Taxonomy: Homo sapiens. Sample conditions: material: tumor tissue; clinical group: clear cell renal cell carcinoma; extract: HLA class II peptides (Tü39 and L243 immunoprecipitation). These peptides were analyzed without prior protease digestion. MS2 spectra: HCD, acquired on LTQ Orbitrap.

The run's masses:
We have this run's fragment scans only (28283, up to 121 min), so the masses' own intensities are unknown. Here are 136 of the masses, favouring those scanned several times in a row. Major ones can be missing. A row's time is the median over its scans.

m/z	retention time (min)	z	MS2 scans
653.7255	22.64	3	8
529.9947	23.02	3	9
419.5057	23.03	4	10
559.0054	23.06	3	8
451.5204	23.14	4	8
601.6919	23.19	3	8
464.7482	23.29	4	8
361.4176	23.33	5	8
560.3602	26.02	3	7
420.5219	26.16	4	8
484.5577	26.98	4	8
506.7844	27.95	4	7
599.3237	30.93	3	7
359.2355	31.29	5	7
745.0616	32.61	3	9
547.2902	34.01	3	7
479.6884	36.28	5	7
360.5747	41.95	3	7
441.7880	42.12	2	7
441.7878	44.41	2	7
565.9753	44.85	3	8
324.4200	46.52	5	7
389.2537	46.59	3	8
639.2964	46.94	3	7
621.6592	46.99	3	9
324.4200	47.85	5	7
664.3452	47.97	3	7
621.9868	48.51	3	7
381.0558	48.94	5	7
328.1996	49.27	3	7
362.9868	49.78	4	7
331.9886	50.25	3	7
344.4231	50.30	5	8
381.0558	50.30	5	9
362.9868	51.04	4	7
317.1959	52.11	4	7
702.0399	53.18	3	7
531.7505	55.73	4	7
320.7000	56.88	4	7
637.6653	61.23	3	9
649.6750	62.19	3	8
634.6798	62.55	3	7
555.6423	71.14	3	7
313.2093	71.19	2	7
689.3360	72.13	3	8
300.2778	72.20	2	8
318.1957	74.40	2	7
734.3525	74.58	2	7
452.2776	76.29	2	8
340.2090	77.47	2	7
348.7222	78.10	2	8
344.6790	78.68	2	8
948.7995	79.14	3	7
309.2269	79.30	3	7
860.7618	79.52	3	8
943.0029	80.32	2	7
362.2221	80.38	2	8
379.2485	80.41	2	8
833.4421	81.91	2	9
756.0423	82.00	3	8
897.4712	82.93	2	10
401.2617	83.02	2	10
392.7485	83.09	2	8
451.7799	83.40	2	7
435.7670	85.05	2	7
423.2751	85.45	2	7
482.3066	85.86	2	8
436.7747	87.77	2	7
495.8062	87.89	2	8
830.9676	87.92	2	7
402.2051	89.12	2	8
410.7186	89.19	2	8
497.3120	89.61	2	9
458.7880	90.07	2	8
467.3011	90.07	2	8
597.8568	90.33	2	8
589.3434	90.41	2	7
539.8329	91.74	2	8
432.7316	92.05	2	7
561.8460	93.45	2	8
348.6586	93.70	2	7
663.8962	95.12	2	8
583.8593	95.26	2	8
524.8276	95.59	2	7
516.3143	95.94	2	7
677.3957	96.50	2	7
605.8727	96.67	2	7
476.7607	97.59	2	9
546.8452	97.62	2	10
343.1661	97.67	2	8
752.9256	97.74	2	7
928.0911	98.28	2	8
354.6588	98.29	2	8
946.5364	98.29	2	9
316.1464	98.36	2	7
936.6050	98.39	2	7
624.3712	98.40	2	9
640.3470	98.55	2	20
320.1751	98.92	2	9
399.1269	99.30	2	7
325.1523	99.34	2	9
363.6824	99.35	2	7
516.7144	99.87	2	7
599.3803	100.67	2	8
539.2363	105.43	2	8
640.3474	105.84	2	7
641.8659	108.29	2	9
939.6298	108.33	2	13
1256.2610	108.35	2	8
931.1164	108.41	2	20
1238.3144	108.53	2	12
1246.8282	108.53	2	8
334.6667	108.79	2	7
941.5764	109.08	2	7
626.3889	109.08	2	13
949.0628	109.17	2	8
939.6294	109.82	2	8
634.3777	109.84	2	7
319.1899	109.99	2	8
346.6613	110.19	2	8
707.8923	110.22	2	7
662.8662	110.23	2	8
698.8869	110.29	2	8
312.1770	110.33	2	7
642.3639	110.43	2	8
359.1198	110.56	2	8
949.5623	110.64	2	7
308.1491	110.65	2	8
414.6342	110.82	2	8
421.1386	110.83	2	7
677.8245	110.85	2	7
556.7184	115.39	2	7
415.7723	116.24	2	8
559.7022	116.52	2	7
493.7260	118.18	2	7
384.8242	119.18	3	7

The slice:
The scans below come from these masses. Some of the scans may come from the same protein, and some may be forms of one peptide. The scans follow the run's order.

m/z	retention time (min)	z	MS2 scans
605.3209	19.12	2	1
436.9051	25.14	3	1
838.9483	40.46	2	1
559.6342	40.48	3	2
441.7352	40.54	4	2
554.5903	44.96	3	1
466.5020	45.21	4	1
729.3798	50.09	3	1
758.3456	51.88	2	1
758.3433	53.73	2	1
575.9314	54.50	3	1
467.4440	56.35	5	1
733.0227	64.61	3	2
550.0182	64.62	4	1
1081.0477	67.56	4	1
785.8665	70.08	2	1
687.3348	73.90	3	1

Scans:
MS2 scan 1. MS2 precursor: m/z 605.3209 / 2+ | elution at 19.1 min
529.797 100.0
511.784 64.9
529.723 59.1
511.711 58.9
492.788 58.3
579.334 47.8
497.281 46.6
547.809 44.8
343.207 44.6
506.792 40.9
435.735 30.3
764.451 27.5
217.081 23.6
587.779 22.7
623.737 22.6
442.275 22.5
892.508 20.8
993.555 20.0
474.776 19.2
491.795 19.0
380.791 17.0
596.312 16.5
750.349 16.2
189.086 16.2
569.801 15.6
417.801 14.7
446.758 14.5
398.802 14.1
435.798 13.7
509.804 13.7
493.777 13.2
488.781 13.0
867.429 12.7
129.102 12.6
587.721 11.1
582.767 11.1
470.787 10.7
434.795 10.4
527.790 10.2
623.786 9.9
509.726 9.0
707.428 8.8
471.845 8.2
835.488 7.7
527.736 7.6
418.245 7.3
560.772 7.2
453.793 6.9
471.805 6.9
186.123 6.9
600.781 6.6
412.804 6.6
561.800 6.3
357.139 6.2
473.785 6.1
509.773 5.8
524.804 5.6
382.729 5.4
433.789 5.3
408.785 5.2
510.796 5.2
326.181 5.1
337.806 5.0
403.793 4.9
Peptide call: SETGAGKHVPRA
Match confidence: 99%
Source protein: Tubulin alpha-1A chain (TUBA1A, Q71U36) (or a close relative)
Peaks accounted for:
579.334 → y5
497.281 → y10 2+
343.207 → y3
764.451 → y7
217.081 → b2
442.275 → y4
892.508 → y9
993.555 → y10
596.312 → p-H2O 2+
750.349 → b8-H2O
189.086 → a2
446.758 → y9 2+
867.429 → b9
707.428 → y6
835.488 → y8
418.245 → y8 2+
561.800 → y11 2+
357.139 → b4-H2O
382.729 → y7 2+
326.181 → y3-NH3

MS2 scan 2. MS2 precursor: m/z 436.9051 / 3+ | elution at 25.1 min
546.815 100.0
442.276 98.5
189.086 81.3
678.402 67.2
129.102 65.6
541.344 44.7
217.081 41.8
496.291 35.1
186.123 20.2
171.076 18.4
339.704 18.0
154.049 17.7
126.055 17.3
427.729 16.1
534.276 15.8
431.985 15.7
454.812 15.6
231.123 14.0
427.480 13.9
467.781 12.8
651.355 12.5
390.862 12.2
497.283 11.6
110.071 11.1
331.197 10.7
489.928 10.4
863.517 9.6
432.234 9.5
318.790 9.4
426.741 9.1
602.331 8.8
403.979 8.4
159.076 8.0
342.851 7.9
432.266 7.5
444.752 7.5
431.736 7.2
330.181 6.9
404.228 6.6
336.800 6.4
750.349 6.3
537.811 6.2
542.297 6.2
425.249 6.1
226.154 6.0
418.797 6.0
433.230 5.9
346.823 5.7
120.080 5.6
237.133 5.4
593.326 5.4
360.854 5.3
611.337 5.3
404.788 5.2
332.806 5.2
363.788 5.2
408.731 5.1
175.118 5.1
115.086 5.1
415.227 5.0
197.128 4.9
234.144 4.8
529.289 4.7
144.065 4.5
Relative to scan 1, this peptide measures about 99.07 Da heavier. Recurring here: scan 1's b2. Moved by the same mass, divided by the ion's charge: that scan's y3 to 442.276 (y4 here), y4 to 541.344 (y5 here), y5 to 678.402 (y6 here), y7 to 863.517 (y8 here), y7 2+ to 432.266 (y8 2+ here).
Peptide call: SETGAGKHVPRAV
Match confidence: 99%
Source protein: Tubulin alpha-1A chain (TUBA1A, Q71U36) (or a close relative)
Peaks accounted for:
546.815 → y11 2+
442.276 → y4
189.086 → a2
678.402 → y6
541.344 → y5
217.081 → b2
496.291 → y10 2+
186.123 → internal-GK
339.704 → y6 2+
467.781 → y9 2+
110.071 → immonium H
331.197 → y10 3+
863.517 → y8
602.331 → y12-H2O 2+
159.076 → internal-TG
432.266 → y8 2+
750.349 → b8-H2O
537.811 → y11-H2O 2+
425.249 → y4-NH3
237.133 → internal-HV
611.337 → y12 2+
197.128 → internal-VP

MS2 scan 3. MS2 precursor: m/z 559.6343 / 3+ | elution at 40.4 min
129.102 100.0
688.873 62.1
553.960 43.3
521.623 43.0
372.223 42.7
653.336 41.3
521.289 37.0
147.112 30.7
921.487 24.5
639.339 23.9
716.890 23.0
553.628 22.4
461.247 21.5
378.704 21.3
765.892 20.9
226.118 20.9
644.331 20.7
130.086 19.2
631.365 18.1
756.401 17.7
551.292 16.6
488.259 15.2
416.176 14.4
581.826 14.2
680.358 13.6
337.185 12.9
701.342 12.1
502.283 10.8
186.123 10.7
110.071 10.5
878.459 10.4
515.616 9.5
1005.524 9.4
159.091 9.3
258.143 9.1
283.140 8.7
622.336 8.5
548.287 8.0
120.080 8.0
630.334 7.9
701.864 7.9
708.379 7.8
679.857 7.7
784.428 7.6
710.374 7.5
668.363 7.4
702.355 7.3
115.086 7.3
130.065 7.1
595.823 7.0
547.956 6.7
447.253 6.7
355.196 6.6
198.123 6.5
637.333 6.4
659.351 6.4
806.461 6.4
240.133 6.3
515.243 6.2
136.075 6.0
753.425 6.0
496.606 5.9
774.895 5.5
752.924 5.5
Peptide call: DGKDVLRHPTWPQK
Match confidence: 99%
Source protein: Collagen alpha-1(XVIII) chain (COL18A1, P39060)
Peaks accounted for:
129.102 → y1-H2O
688.873 → y11 2+
553.960 → p-NH3 3+
521.623 → y13 3+ M+1
372.223 → y3
653.336 → b11 2+
521.289 → y13 3+
147.112 → y1
921.487 → b8
553.628 → p-H2O 3+
461.247 → b8 2+
378.704 → y6 2+
765.892 → b13 2+
226.118 → internal-PQ
644.331 → b11-H2O 2+
130.086 → y1-NH3
631.365 → y10 2+
756.401 → y6
551.292 → b10-H2O 2+
416.176 → b4
581.826 → y9 2+
680.358 → y11-NH3 2+
502.283 → y12 3+
186.123 → internal-GK
110.071 → immonium H
159.091 → immonium W
258.143 → y2-NH3
283.140 → b3-H2O
701.864 → b12 2+
784.428 → b7
355.196 → y3-NH3
198.123 → internal-PQ-CO
659.351 → y5
515.243 → b5
753.425 → y12 2+ M+1
752.924 → y12 2+

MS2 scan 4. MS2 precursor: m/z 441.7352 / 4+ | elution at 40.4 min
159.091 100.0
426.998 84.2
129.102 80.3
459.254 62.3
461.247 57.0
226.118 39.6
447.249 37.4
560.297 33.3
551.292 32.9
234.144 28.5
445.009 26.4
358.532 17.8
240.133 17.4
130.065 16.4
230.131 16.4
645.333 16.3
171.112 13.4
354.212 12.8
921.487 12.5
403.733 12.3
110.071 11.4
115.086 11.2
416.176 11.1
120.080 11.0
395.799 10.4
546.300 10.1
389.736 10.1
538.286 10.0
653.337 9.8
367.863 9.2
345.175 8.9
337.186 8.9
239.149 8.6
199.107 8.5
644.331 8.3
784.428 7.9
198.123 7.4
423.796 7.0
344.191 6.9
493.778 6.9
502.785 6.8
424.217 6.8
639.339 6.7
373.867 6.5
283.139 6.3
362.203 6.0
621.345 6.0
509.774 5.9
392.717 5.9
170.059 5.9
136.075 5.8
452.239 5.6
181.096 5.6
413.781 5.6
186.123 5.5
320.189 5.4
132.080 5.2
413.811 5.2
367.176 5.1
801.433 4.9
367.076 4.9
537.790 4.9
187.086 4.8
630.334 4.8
Compared with scan 3, this peptide measures about 87.03 Da heavier. Shared peaks include that scan's b4, b7, b8, b8 2+ and b11 2+. Moved by the same mass: scan 3's y1 to 234.144 (y2 here), y3 to 459.254 (y4 here).
Peptide call: DGKDVLRHPTWPQKS
Match confidence: 99%
Source protein: Collagen alpha-1(XVIII) chain (COL18A1, P39060)
Peaks accounted for:
159.091 → immonium W
459.254 → y4
461.247 → b8 2+
226.118 → internal-PQ
560.297 → b10 2+
551.292 → b10-H2O 2+
234.144 → y2
230.131 → y4 2+
645.333 → y5
171.112 → internal-PT-CO
354.212 → internal-PQK
921.487 → b8
110.071 → immonium H
416.176 → b4
653.337 → b11 2+
345.175 → y3-NH3
199.107 → internal-PT
644.331 → b11-H2O 2+
784.428 → b7
198.123 → internal-PQ-CO
344.191 → y3-H2O
373.867 → b10 3+
283.139 → b3-H2O
362.203 → y3
509.774 → b9 2+
392.717 → b7 2+
452.239 → b8-H2O 2+
181.096 → internal-PT-H2O
186.123 → internal-GK

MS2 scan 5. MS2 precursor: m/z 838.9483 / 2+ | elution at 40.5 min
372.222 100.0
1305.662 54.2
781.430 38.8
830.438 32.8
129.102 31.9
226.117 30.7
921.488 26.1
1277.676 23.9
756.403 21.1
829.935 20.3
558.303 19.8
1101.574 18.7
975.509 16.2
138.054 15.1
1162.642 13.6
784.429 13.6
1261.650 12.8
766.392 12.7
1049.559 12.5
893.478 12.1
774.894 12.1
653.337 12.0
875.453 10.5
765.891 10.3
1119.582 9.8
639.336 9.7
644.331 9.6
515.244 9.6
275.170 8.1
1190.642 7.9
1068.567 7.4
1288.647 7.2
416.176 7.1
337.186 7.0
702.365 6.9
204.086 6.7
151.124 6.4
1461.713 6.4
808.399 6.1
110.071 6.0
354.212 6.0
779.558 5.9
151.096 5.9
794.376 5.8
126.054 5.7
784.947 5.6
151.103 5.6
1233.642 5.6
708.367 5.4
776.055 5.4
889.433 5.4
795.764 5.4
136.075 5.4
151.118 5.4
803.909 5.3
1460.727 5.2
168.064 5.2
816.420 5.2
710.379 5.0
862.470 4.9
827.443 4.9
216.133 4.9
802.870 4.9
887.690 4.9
Same neutral mass as scan 3, in a different charge state and at about the same time. Shared peaks include scan 3's b4, b5, b7, b8, b11 2+, b13 2+, y3 and y6.
Peptide call: DGKDVLRHPTWPQK
Match confidence: 99%
Source protein: Collagen alpha-1(XVIII) chain (COL18A1, P39060)
Peaks accounted for:
372.222 → y3
1305.662 → b11
781.430 → y13 2+
830.438 → p-NH3 2+
129.102 → y1-H2O
226.117 → internal-PQ
921.488 → b8
1277.676 → a11
756.403 → y6
829.935 → p-H2O 2+
558.303 → y4
1101.574 → b10-H2O
1162.642 → y9
784.429 → b7
766.392 → b13 2+ M+1
1049.559 → y8
653.337 → b11 2+
875.453 → y7-H2O
765.891 → b13 2+
1119.582 → b10
644.331 → b11-H2O 2+
515.244 → b5
275.170 → y2
1288.647 → b11-NH3
416.176 → b4
110.071 → immonium H
354.212 → y3-H2O

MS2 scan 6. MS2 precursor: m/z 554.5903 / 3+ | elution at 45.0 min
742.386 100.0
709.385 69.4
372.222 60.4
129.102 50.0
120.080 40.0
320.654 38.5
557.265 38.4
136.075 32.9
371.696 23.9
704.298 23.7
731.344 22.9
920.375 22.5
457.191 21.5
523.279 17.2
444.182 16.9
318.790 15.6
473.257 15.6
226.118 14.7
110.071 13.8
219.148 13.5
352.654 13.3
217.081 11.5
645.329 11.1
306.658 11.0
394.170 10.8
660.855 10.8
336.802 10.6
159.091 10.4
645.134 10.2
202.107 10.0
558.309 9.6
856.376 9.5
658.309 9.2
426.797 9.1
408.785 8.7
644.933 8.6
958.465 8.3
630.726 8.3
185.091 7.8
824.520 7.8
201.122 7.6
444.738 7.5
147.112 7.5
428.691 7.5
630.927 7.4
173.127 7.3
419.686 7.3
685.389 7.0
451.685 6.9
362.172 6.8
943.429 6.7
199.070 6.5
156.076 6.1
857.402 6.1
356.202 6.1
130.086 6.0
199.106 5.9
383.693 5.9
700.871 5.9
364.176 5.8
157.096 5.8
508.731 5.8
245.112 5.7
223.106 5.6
Peptide call: DGRDIM(+15.99)TDPSWPQK
Match confidence: 99%
Source protein: Collagen alpha-1(XV) chain (COL15A1, P39059)
Peaks accounted for:
742.386 → y6
372.222 → y3
129.102 → y1-H2O
557.265 → b5
371.696 → y6 2+
704.298 → b6
920.375 → b8
444.182 → b4
352.654 → b6 2+
645.329 → y5
394.170 → b7-H2O 2+
159.091 → immonium W
856.376 → b8-CH4SO
958.465 → y8
147.112 → y1
451.685 → b8-H2O 2+
362.172 → internal-IM(+15.99)T
156.076 → b3-H2O 2+
130.086 → y1-NH3

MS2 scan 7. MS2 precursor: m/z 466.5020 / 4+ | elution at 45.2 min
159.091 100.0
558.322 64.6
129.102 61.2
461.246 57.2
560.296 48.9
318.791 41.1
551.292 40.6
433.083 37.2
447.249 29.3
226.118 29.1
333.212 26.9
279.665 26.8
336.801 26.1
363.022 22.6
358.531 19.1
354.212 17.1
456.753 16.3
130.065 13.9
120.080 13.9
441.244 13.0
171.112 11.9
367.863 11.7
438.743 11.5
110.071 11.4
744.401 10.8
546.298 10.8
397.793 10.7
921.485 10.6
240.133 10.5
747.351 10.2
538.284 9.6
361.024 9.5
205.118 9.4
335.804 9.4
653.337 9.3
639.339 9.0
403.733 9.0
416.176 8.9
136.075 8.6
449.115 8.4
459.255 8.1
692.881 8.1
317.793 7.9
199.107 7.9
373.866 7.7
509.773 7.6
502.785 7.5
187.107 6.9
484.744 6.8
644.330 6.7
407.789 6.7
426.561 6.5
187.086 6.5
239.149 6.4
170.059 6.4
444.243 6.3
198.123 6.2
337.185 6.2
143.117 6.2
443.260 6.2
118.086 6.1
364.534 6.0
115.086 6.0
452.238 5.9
Against scan 4, this peptide measures about 99.07 Da heavier. Recurring here: scan 4's b4, b8, b8 2+, b9 2+, b10 2+, b10 3+ and b11 2+. Shifted by that mass, divided by the ion's charge: scan 4's y2 to 333.212 (y3 here), y4 to 558.322 (y5 here), y4 2+ to 279.665 (y5 2+ here), y5 to 744.401 (y6 here).
Peptide call: DGKDVLRHPTWPQKSV
Match confidence: 99%
Source protein: Collagen alpha-1(XVIII) chain (COL18A1, P39060)
Peaks accounted for:
159.091 → immonium W
558.322 → y5
461.246 → b8 2+
560.296 → b10 2+
551.292 → b10-H2O 2+
226.118 → internal-PQ
333.212 → y3
279.665 → y5 2+
354.212 → internal-PQK
441.244 → internal-PQKS
171.112 → internal-PT-CO
110.071 → immonium H
744.401 → y6
921.485 → b8
205.118 → y2
653.337 → b11 2+
416.176 → b4
199.107 → internal-PT
373.866 → b10 3+
509.773 → b9 2+
187.107 → y2-H2O
644.330 → b11-H2O 2+
444.243 → y4-NH3
198.123 → internal-PQ-CO
443.260 → y4-H2O
118.086 → y1
452.238 → b8-H2O 2+

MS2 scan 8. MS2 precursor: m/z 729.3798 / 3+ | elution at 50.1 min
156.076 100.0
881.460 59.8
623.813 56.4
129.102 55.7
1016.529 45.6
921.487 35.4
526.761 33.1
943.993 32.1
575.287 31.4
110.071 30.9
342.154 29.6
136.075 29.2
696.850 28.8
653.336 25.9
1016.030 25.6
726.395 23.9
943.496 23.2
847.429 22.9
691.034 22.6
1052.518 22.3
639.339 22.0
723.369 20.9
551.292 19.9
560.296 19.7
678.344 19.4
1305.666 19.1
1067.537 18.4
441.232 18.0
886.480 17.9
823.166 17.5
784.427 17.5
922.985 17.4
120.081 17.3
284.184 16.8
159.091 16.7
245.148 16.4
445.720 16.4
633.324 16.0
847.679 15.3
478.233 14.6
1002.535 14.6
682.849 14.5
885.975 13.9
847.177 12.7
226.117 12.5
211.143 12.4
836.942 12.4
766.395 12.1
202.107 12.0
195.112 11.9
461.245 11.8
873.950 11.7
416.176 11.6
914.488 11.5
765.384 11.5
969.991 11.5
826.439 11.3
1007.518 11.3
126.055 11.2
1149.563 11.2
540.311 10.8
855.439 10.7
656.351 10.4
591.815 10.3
Against scan 7, the neutral mass is about 323.14 Da heavier. Recurring here: scan 7's b4, b8, b8 2+, b10 2+ and b11 2+. Shifted by that mass: that scan's y3 to 656.351 (y5 here), y5 to 881.460 (y7 here), y6 to 1067.537 (y8 here).
Peptide call: DGKDVLRHPTWPQKSVWH
Match confidence: 99%
Source protein: Collagen alpha-1(XVIII) chain (COL18A1, P39060)
Peaks accounted for:
156.076 → y1
881.460 → y7
1016.529 → b17 2+ M+1
921.487 → b8
943.993 → y15 2+ M+1
110.071 → immonium H
342.154 → y2
653.336 → b11 2+
1016.030 → b17 2+
726.395 → internal-PQKSVW
943.496 → y15 2+
691.034 → y17 3+
723.369 → p-H2O 3+
551.292 → b10-H2O 2+
560.296 → b10 2+
1305.666 → b11
1067.537 → y8
886.480 → y14 2+ M+1
784.427 → b7
922.985 → b16 2+
159.091 → immonium W
633.324 → y10 2+
885.975 → y14 2+
226.117 → internal-PQ
766.395 → y6-H2O
461.245 → b8 2+
416.176 → b4
1007.518 → b17-NH3 2+
540.311 → internal-PQKSV
656.351 → y5

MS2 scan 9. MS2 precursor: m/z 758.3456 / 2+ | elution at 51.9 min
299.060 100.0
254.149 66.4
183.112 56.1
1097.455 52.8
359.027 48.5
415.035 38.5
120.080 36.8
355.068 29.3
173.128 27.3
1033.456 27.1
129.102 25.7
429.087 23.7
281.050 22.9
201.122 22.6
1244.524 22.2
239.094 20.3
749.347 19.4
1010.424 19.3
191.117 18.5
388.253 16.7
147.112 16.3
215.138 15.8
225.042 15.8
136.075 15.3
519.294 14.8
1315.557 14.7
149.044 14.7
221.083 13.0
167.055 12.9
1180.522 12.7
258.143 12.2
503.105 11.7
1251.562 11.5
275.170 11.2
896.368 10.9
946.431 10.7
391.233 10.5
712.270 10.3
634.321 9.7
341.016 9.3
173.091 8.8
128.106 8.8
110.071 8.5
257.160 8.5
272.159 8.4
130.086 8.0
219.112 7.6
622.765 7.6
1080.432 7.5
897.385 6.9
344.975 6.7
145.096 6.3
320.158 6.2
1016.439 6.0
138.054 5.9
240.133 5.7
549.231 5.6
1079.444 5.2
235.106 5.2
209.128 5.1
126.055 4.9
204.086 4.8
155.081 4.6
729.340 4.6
Peptide call: VTAFSNM(+15.99)DDMLQK
Match confidence: 99%
Source protein: Collagen alpha-1(XV) chain (COL15A1, P39059)
Peaks accounted for:
254.149 → b3-H2O
183.112 → b2-H2O
1097.455 → y9
120.080 → immonium F
173.128 → a2
1033.456 → y9-CH4SO
129.102 → y1-H2O
201.122 → b2
1244.524 → y10
749.347 → y6
1010.424 → y8
191.117 → internal-AF-CO
388.253 → y3
147.112 → y1
519.294 → y4
1315.557 → y11
1180.522 → y10-CH4SO
258.143 → y2-NH3
1251.562 → y11-CH4SO
275.170 → y2
946.431 → y8-CH4SO
634.321 → y5
173.091 → internal-TA
257.160 → y2-H2O
272.159 → b3
130.086 → y1-NH3
219.112 → internal-AF
622.765 → y10 2+
1080.432 → y9-NH3
145.096 → internal-TA-CO
320.158 → internal-TAF
549.231 → y9 2+
1079.444 → y9-H2O
235.106 → internal-FS
155.081 → internal-TA-H2O

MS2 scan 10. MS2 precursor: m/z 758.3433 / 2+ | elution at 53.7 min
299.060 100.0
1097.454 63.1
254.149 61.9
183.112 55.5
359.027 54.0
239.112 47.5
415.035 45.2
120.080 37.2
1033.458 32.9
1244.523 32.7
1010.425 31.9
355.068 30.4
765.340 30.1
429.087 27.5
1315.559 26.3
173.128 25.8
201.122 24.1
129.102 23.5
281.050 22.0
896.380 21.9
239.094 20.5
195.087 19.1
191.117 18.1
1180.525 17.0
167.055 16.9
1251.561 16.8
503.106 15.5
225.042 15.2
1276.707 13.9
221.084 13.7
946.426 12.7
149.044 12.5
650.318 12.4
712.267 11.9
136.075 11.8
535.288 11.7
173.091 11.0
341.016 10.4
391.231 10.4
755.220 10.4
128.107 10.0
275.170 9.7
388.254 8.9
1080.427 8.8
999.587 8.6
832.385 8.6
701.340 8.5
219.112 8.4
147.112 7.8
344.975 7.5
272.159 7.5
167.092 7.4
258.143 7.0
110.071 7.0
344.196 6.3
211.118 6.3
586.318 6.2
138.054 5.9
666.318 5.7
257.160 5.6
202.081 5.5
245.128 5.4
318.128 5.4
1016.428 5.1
Same precursor as scan 9, but 2 min later. A modification may sit on another residue here, which would move the fragments between the two sites. Recurring here: that scan's b3, y1, y2, y3, y8, y9, y10 and y11.
Peptide call: VTAFSNMDDM(+15.99)LQK
Match confidence: 99%
Source protein: Collagen alpha-1(XV) chain (COL15A1, P39059)
Peaks accounted for:
1097.454 → y9
254.149 → b3-H2O
183.112 → b2-H2O
120.080 → immonium F
1033.458 → y9-CH4SO
1244.523 → y10
1010.425 → y8
765.340 → y6
1315.559 → y11
173.128 → a2
201.122 → b2
129.102 → y1-H2O
896.380 → y7
1180.525 → y10-CH4SO
1251.561 → y11-CH4SO
946.426 → y8-CH4SO
650.318 → y5
535.288 → y4
275.170 → y2
388.254 → y3
1080.427 → y9-NH3
832.385 → y7-CH4SO
701.340 → y6-CH4SO
147.112 → y1
272.159 → b3
258.143 → y2-NH3
586.318 → y5-CH4SO
257.160 → y2-H2O

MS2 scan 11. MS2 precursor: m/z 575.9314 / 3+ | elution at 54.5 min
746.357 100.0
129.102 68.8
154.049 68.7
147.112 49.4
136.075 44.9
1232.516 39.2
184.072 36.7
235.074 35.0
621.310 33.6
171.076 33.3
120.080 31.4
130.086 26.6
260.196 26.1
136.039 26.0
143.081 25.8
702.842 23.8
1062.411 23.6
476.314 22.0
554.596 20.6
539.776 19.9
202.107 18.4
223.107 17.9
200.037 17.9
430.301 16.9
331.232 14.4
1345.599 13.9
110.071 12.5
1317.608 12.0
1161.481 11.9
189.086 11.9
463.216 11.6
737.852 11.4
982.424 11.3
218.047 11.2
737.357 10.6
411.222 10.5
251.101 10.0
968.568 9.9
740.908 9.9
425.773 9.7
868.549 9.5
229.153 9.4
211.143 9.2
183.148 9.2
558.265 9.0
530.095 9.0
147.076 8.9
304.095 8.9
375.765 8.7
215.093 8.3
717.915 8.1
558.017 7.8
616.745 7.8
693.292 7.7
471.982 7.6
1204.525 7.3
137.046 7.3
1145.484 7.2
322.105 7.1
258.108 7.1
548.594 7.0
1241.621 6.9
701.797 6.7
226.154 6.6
Peptide call: SM(+15.99)SYYFDRDDVALK
Match confidence: 99%
Source protein: Ferritin heavy chain (FTH1, P02794)
Peaks accounted for:
746.357 → y12 2+
129.102 → y1-H2O
147.112 → y1
136.075 → immonium Y
235.074 → b2
621.310 → y10 2+
171.076 → b2-CH4SO
120.080 → immonium F
130.086 → y1-NH3
260.196 → y2
702.842 → y11 2+
554.596 → p-CH4SO 3+
539.776 → y9 2+
430.301 → y4
331.232 → y3
737.852 → y12-H2O 2+ M+1
737.357 → y12-H2O 2+
304.095 → b3-H2O
322.105 → b3
258.108 → b3-CH4SO
1241.621 → y10

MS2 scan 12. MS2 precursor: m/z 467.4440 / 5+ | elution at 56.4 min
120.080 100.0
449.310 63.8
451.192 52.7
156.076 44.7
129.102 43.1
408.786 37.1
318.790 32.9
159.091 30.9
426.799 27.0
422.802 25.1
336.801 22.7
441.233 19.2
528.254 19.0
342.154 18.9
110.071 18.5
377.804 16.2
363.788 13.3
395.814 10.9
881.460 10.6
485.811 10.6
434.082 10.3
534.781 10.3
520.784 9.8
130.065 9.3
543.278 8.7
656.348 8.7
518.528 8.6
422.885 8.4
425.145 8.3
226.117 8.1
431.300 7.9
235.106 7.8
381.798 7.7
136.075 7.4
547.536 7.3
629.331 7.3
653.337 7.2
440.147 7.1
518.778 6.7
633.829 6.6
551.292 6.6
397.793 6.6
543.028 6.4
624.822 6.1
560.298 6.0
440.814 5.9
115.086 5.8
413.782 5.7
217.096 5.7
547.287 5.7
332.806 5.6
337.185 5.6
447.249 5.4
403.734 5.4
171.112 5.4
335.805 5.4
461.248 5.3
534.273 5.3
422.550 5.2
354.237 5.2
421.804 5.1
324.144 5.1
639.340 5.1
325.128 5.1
Compared with scan 8, the neutral mass is about 147.07 Da heavier. Shared peaks include scan 8's y1, y2, y5 and y7. Shifted by that mass, divided by the ion's charge: scan 8's b8 2+ to 534.781 (b9 2+ here), b10 2+ to 633.829 (b11 2+ here).
Peptide call: FDGKDVLRHPTWPQKSVWH
Match confidence: 99%
Source protein: Collagen alpha-1(XVIII) chain (COL18A1, P39060)
Peaks accounted for:
120.080 → immonium F
156.076 → y1
159.091 → immonium W
528.254 → y4
342.154 → y2
110.071 → immonium H
881.460 → y7
534.781 → b9 2+
656.348 → y5
422.885 → b11 3+
235.106 → a2
629.331 → y15 3+
633.829 → b11 2+
624.822 → b11-H2O 2+
534.273 → y8 2+
422.550 → y10 3+
324.144 → y2-H2O

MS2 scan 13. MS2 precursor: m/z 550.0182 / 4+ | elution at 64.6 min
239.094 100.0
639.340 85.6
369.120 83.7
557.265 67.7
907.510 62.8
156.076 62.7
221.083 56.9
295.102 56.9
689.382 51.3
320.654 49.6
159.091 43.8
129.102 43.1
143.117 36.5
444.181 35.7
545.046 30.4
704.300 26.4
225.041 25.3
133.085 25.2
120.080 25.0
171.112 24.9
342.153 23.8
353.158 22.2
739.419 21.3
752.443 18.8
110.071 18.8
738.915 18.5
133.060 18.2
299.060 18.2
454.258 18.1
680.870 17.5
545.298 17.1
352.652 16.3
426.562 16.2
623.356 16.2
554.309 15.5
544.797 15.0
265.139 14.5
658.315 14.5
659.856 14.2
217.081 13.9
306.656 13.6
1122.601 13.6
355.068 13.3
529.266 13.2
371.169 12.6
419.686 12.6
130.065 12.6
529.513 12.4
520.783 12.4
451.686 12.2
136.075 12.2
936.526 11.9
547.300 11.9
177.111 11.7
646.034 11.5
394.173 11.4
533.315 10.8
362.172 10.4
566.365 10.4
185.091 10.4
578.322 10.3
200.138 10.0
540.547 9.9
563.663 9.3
Relative to scan 6, the neutral mass is about 535.29 Da heavier. Recurring here: scan 6's b4, b5, b6 and b6 2+. Shifted by that mass, divided by the ion's charge: scan 6's y3 to 907.510 (y7 here), y6 2+ to 639.340 (y10 2+ here).
Peptide call: DGRDIM(+15.99)TDPSWPQKVIWH
Match confidence: 99%
Source protein: Collagen alpha-1(XV) chain (COL15A1, P39059)
Peaks accounted for:
639.340 → y10 2+
557.265 → b5
907.510 → y7
156.076 → y1
159.091 → immonium W
444.181 → b4
704.300 → b6
342.153 → y2
353.158 → internal-PSW-H2O
752.443 → internal-PQKVIW
110.071 → immonium H
454.258 → y7 2+
352.652 → b6 2+
426.562 → y10 3+
554.309 → y4
529.266 → a5
371.169 → internal-PSW
451.686 → b8-H2O 2+
547.300 → y8 2+
394.173 → b7-H2O 2+
362.172 → internal-IM(+15.99)T
566.365 → internal-PQKVI

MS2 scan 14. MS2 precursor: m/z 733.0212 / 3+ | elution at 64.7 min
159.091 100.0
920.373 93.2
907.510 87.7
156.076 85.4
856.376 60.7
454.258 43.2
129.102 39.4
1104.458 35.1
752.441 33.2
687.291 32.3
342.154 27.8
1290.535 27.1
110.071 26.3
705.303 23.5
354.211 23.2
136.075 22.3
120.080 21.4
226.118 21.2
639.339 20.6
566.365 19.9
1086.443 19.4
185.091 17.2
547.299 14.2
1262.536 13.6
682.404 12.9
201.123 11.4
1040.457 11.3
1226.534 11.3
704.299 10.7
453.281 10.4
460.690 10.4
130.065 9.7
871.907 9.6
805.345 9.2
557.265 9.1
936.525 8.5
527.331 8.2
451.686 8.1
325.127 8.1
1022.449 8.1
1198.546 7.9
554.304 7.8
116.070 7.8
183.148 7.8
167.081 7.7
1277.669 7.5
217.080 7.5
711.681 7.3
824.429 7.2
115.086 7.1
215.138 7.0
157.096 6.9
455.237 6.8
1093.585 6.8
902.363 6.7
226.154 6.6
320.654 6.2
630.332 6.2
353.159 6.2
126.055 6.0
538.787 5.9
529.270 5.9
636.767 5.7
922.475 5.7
Same neutral mass as scan 13, at another charge and at about the same time. Shared peaks include scan 13's b6, y1, y2, y4, y7, y7 2+, y8 2+ and y10 2+.
Peptide call: DGRDIM(+15.99)TDPSWPQKVIWH
Match confidence: 99%
Source protein: Collagen alpha-1(XV) chain (COL15A1, P39059)
Peaks accounted for:
159.091 → immonium W
920.373 → b8
907.510 → y7
156.076 → y1
856.376 → b8-CH4SO
454.258 → y7 2+
1104.458 → b10
752.441 → internal-PQKVIW
342.154 → y2
1290.535 → b11
110.071 → immonium H
354.211 → internal-PQK
226.118 → internal-PQ
639.339 → y10 2+
566.365 → internal-PQKVI
1086.443 → b10-H2O
185.091 → internal-PS
547.299 → y8 2+
1262.536 → a11
682.404 → y5
1040.457 → b10-CH4SO
1226.534 → b11-CH4SO
704.299 → b6
453.281 → internal-PQKV
460.690 → b8 2+
871.907 → b15 2+
805.345 → b7
557.265 → b5
527.331 → internal-KVIW
451.686 → b8-H2O 2+
554.304 → y4
167.081 → internal-PS-H2O
1277.669 → y10
217.080 → internal-TD
711.681 → p-CH4SO 3+
157.096 → internal-PS-CO
455.237 → y3
1093.585 → y8
902.363 → b8-H2O
630.332 → y10-H2O 2+
538.787 → y8-NH3 2+
529.270 → a5
636.767 → b11-H2O 2+

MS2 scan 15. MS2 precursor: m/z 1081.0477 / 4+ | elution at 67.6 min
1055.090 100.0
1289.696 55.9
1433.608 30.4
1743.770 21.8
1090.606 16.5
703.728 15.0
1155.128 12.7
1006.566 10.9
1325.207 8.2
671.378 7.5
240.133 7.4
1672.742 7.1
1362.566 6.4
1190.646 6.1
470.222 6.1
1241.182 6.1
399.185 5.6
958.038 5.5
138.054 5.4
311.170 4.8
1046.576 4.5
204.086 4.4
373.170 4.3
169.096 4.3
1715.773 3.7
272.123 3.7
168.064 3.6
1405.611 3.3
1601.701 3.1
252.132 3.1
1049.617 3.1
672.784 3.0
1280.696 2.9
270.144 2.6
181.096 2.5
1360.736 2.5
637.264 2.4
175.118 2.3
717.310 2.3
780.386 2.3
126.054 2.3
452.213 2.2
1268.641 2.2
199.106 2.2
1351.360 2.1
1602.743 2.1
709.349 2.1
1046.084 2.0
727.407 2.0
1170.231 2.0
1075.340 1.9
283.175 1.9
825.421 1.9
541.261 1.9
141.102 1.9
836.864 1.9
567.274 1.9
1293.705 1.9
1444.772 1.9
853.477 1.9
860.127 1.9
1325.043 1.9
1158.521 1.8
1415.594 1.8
Peptide call: unidentified

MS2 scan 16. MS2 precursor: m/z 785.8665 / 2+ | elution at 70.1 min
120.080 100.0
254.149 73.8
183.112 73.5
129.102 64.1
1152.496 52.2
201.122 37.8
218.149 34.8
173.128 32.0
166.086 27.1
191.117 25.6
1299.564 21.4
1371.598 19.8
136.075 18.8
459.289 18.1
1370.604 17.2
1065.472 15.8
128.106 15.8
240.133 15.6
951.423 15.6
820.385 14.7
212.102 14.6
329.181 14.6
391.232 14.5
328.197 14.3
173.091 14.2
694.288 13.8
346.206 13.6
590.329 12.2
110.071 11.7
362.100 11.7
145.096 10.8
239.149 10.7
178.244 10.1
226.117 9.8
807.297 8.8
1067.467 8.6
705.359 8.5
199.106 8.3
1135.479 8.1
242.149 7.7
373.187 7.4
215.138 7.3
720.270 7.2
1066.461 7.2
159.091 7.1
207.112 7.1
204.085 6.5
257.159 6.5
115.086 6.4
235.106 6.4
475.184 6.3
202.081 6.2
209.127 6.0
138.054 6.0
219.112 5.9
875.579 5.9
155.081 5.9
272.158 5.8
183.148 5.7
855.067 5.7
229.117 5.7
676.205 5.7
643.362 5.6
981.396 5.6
Against scan 9, the neutral mass is about 55.04 Da heavier. The peaks in common include that scan's b2 and b3. Moved by the same mass: scan 9's y8 to 1065.472 (y9 here), y9 to 1152.496 (y10 here), y10 to 1299.564 (y11 here), y11 to 1370.604 (y12 here).
Peptide call: VTAFSNMDDMLQKA
Match confidence: 99%
Source protein: Collagen alpha-1(XV) chain (COL15A1, P39059)
Peaks accounted for:
120.080 → immonium F
254.149 → b3-H2O
183.112 → b2-H2O
1152.496 → y10
201.122 → b2
218.149 → y2
173.128 → a2
191.117 → internal-AF-CO
1299.564 → y11
1371.598 → y12 M+1
459.289 → y4
1370.604 → y12
1065.472 → y9
951.423 → y8
820.385 → y7
329.181 → y3-NH3
328.197 → y3-H2O
173.091 → internal-TA
346.206 → y3
590.329 → y5
362.100 → internal-MDD
145.096 → internal-TA-CO
705.359 → y6
1135.479 → y10-NH3
242.149 → internal-LQ
373.187 → internal-MLQ
207.112 → internal-FS-CO
257.159 → internal-QK
235.106 → internal-FS
475.184 → internal-DDML
202.081 → internal-SN
219.112 → internal-AF
155.081 → internal-TA-H2O
272.158 → b3
981.396 → b9

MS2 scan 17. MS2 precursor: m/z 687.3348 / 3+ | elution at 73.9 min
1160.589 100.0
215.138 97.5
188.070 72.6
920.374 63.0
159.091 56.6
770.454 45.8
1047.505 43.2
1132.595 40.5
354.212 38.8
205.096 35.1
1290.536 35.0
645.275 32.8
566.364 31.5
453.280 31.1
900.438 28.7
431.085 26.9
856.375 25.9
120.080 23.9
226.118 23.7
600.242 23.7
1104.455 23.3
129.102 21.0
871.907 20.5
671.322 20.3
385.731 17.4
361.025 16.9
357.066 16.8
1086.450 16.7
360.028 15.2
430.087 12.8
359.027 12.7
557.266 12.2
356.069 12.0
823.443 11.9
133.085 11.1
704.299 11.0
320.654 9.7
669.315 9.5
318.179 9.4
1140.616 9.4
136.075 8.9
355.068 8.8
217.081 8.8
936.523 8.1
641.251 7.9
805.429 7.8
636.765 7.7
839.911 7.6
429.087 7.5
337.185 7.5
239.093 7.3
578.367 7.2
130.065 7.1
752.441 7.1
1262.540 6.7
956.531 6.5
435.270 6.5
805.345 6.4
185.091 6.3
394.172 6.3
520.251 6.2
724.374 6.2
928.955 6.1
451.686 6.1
Against scan 14, this peptide measures about 137.06 Da lighter. Shared peaks include that scan's b5, b6, b7, b8, b10, b11 and b15 2+. Shifted by that mass, divided by the ion's charge: that scan's y2 to 205.096 (y1 here), y3 to 318.179 (y2 here), y7 to 770.454 (y6 here), y7 2+ to 385.731 (y6 2+ here), y8 to 956.531 (y7 here).
Peptide call: DGRDIM(+15.99)TDPSWPQKVIW
Match confidence: 99%
Source protein: Collagen alpha-1(XV) chain (COL15A1, P39059)
Peaks accounted for:
920.374 → b8
159.091 → immonium W
770.454 → y6
354.212 → internal-PQK
205.096 → y1
1290.536 → b11
566.364 → internal-PQKVI
453.280 → internal-PQKV
856.375 → b8-CH4SO
1104.455 → b10
871.907 → b15 2+
385.731 → y6 2+
1086.450 → b10-H2O
557.266 → b5
704.299 → b6
318.179 → y2
1140.616 → y9
636.765 → b11-H2O 2+
1262.540 → a11
956.531 → y7
805.345 → b7
394.172 → b7-H2O 2+
724.374 → internal-PSWPQK
451.686 → b8-H2O 2+

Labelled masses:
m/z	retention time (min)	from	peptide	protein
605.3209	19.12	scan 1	SETGAGKHVPRA	TUBA1A (or a close relative)
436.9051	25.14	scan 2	SETGAGKHVPRAV	TUBA1A (or a close relative)
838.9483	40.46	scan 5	DGKDVLRHPTWPQK	COL18A1
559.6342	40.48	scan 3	DGKDVLRHPTWPQK	COL18A1
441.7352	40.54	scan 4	DGKDVLRHPTWPQKS	COL18A1
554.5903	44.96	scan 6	DGRDIM(+15.99)TDPSWPQK	COL15A1
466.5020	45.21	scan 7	DGKDVLRHPTWPQKSV	COL18A1
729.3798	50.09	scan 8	DGKDVLRHPTWPQKSVWH	COL18A1
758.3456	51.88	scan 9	VTAFSNM(+15.99)DDMLQK	COL15A1
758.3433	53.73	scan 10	VTAFSNMDDM(+15.99)LQK	COL15A1
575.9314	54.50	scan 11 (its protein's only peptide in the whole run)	SM(+15.99)SYYFDRDDVALK	FTH1 (rests on one peptide)
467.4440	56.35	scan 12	FDGKDVLRHPTWPQKSVWH	COL18A1
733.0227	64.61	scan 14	DGRDIM(+15.99)TDPSWPQKVIWH	COL15A1
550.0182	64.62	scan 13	DGRDIM(+15.99)TDPSWPQKVIWH	COL15A1
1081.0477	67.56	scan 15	not assigned	-
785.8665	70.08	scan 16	VTAFSNMDDMLQKA	COL15A1
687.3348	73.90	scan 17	DGRDIM(+15.99)TDPSWPQKVIW	COL15A1

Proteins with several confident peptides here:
- Scans 1 and 2: 2 peptides of Tubulin alpha-1A chain (TUBA1A, Q71U36). These scans cover residues 54-66 of its 451 residues. Each could also come from a close relative.
- Scans 3, 4, 5, 7, 8 and 12: 5 peptides of Collagen alpha-1(XVIII) chain (COL18A1, P39060). These scans cover residues 1674-1692 of its 1754 residues.
- Scans 6, 9, 10, 13, 14, 16 and 17: 5 peptides of Collagen alpha-1(XV) chain (COL15A1, P39059). These scans cover residues 1135-1148 and 1308-1325 of its 1388 residues.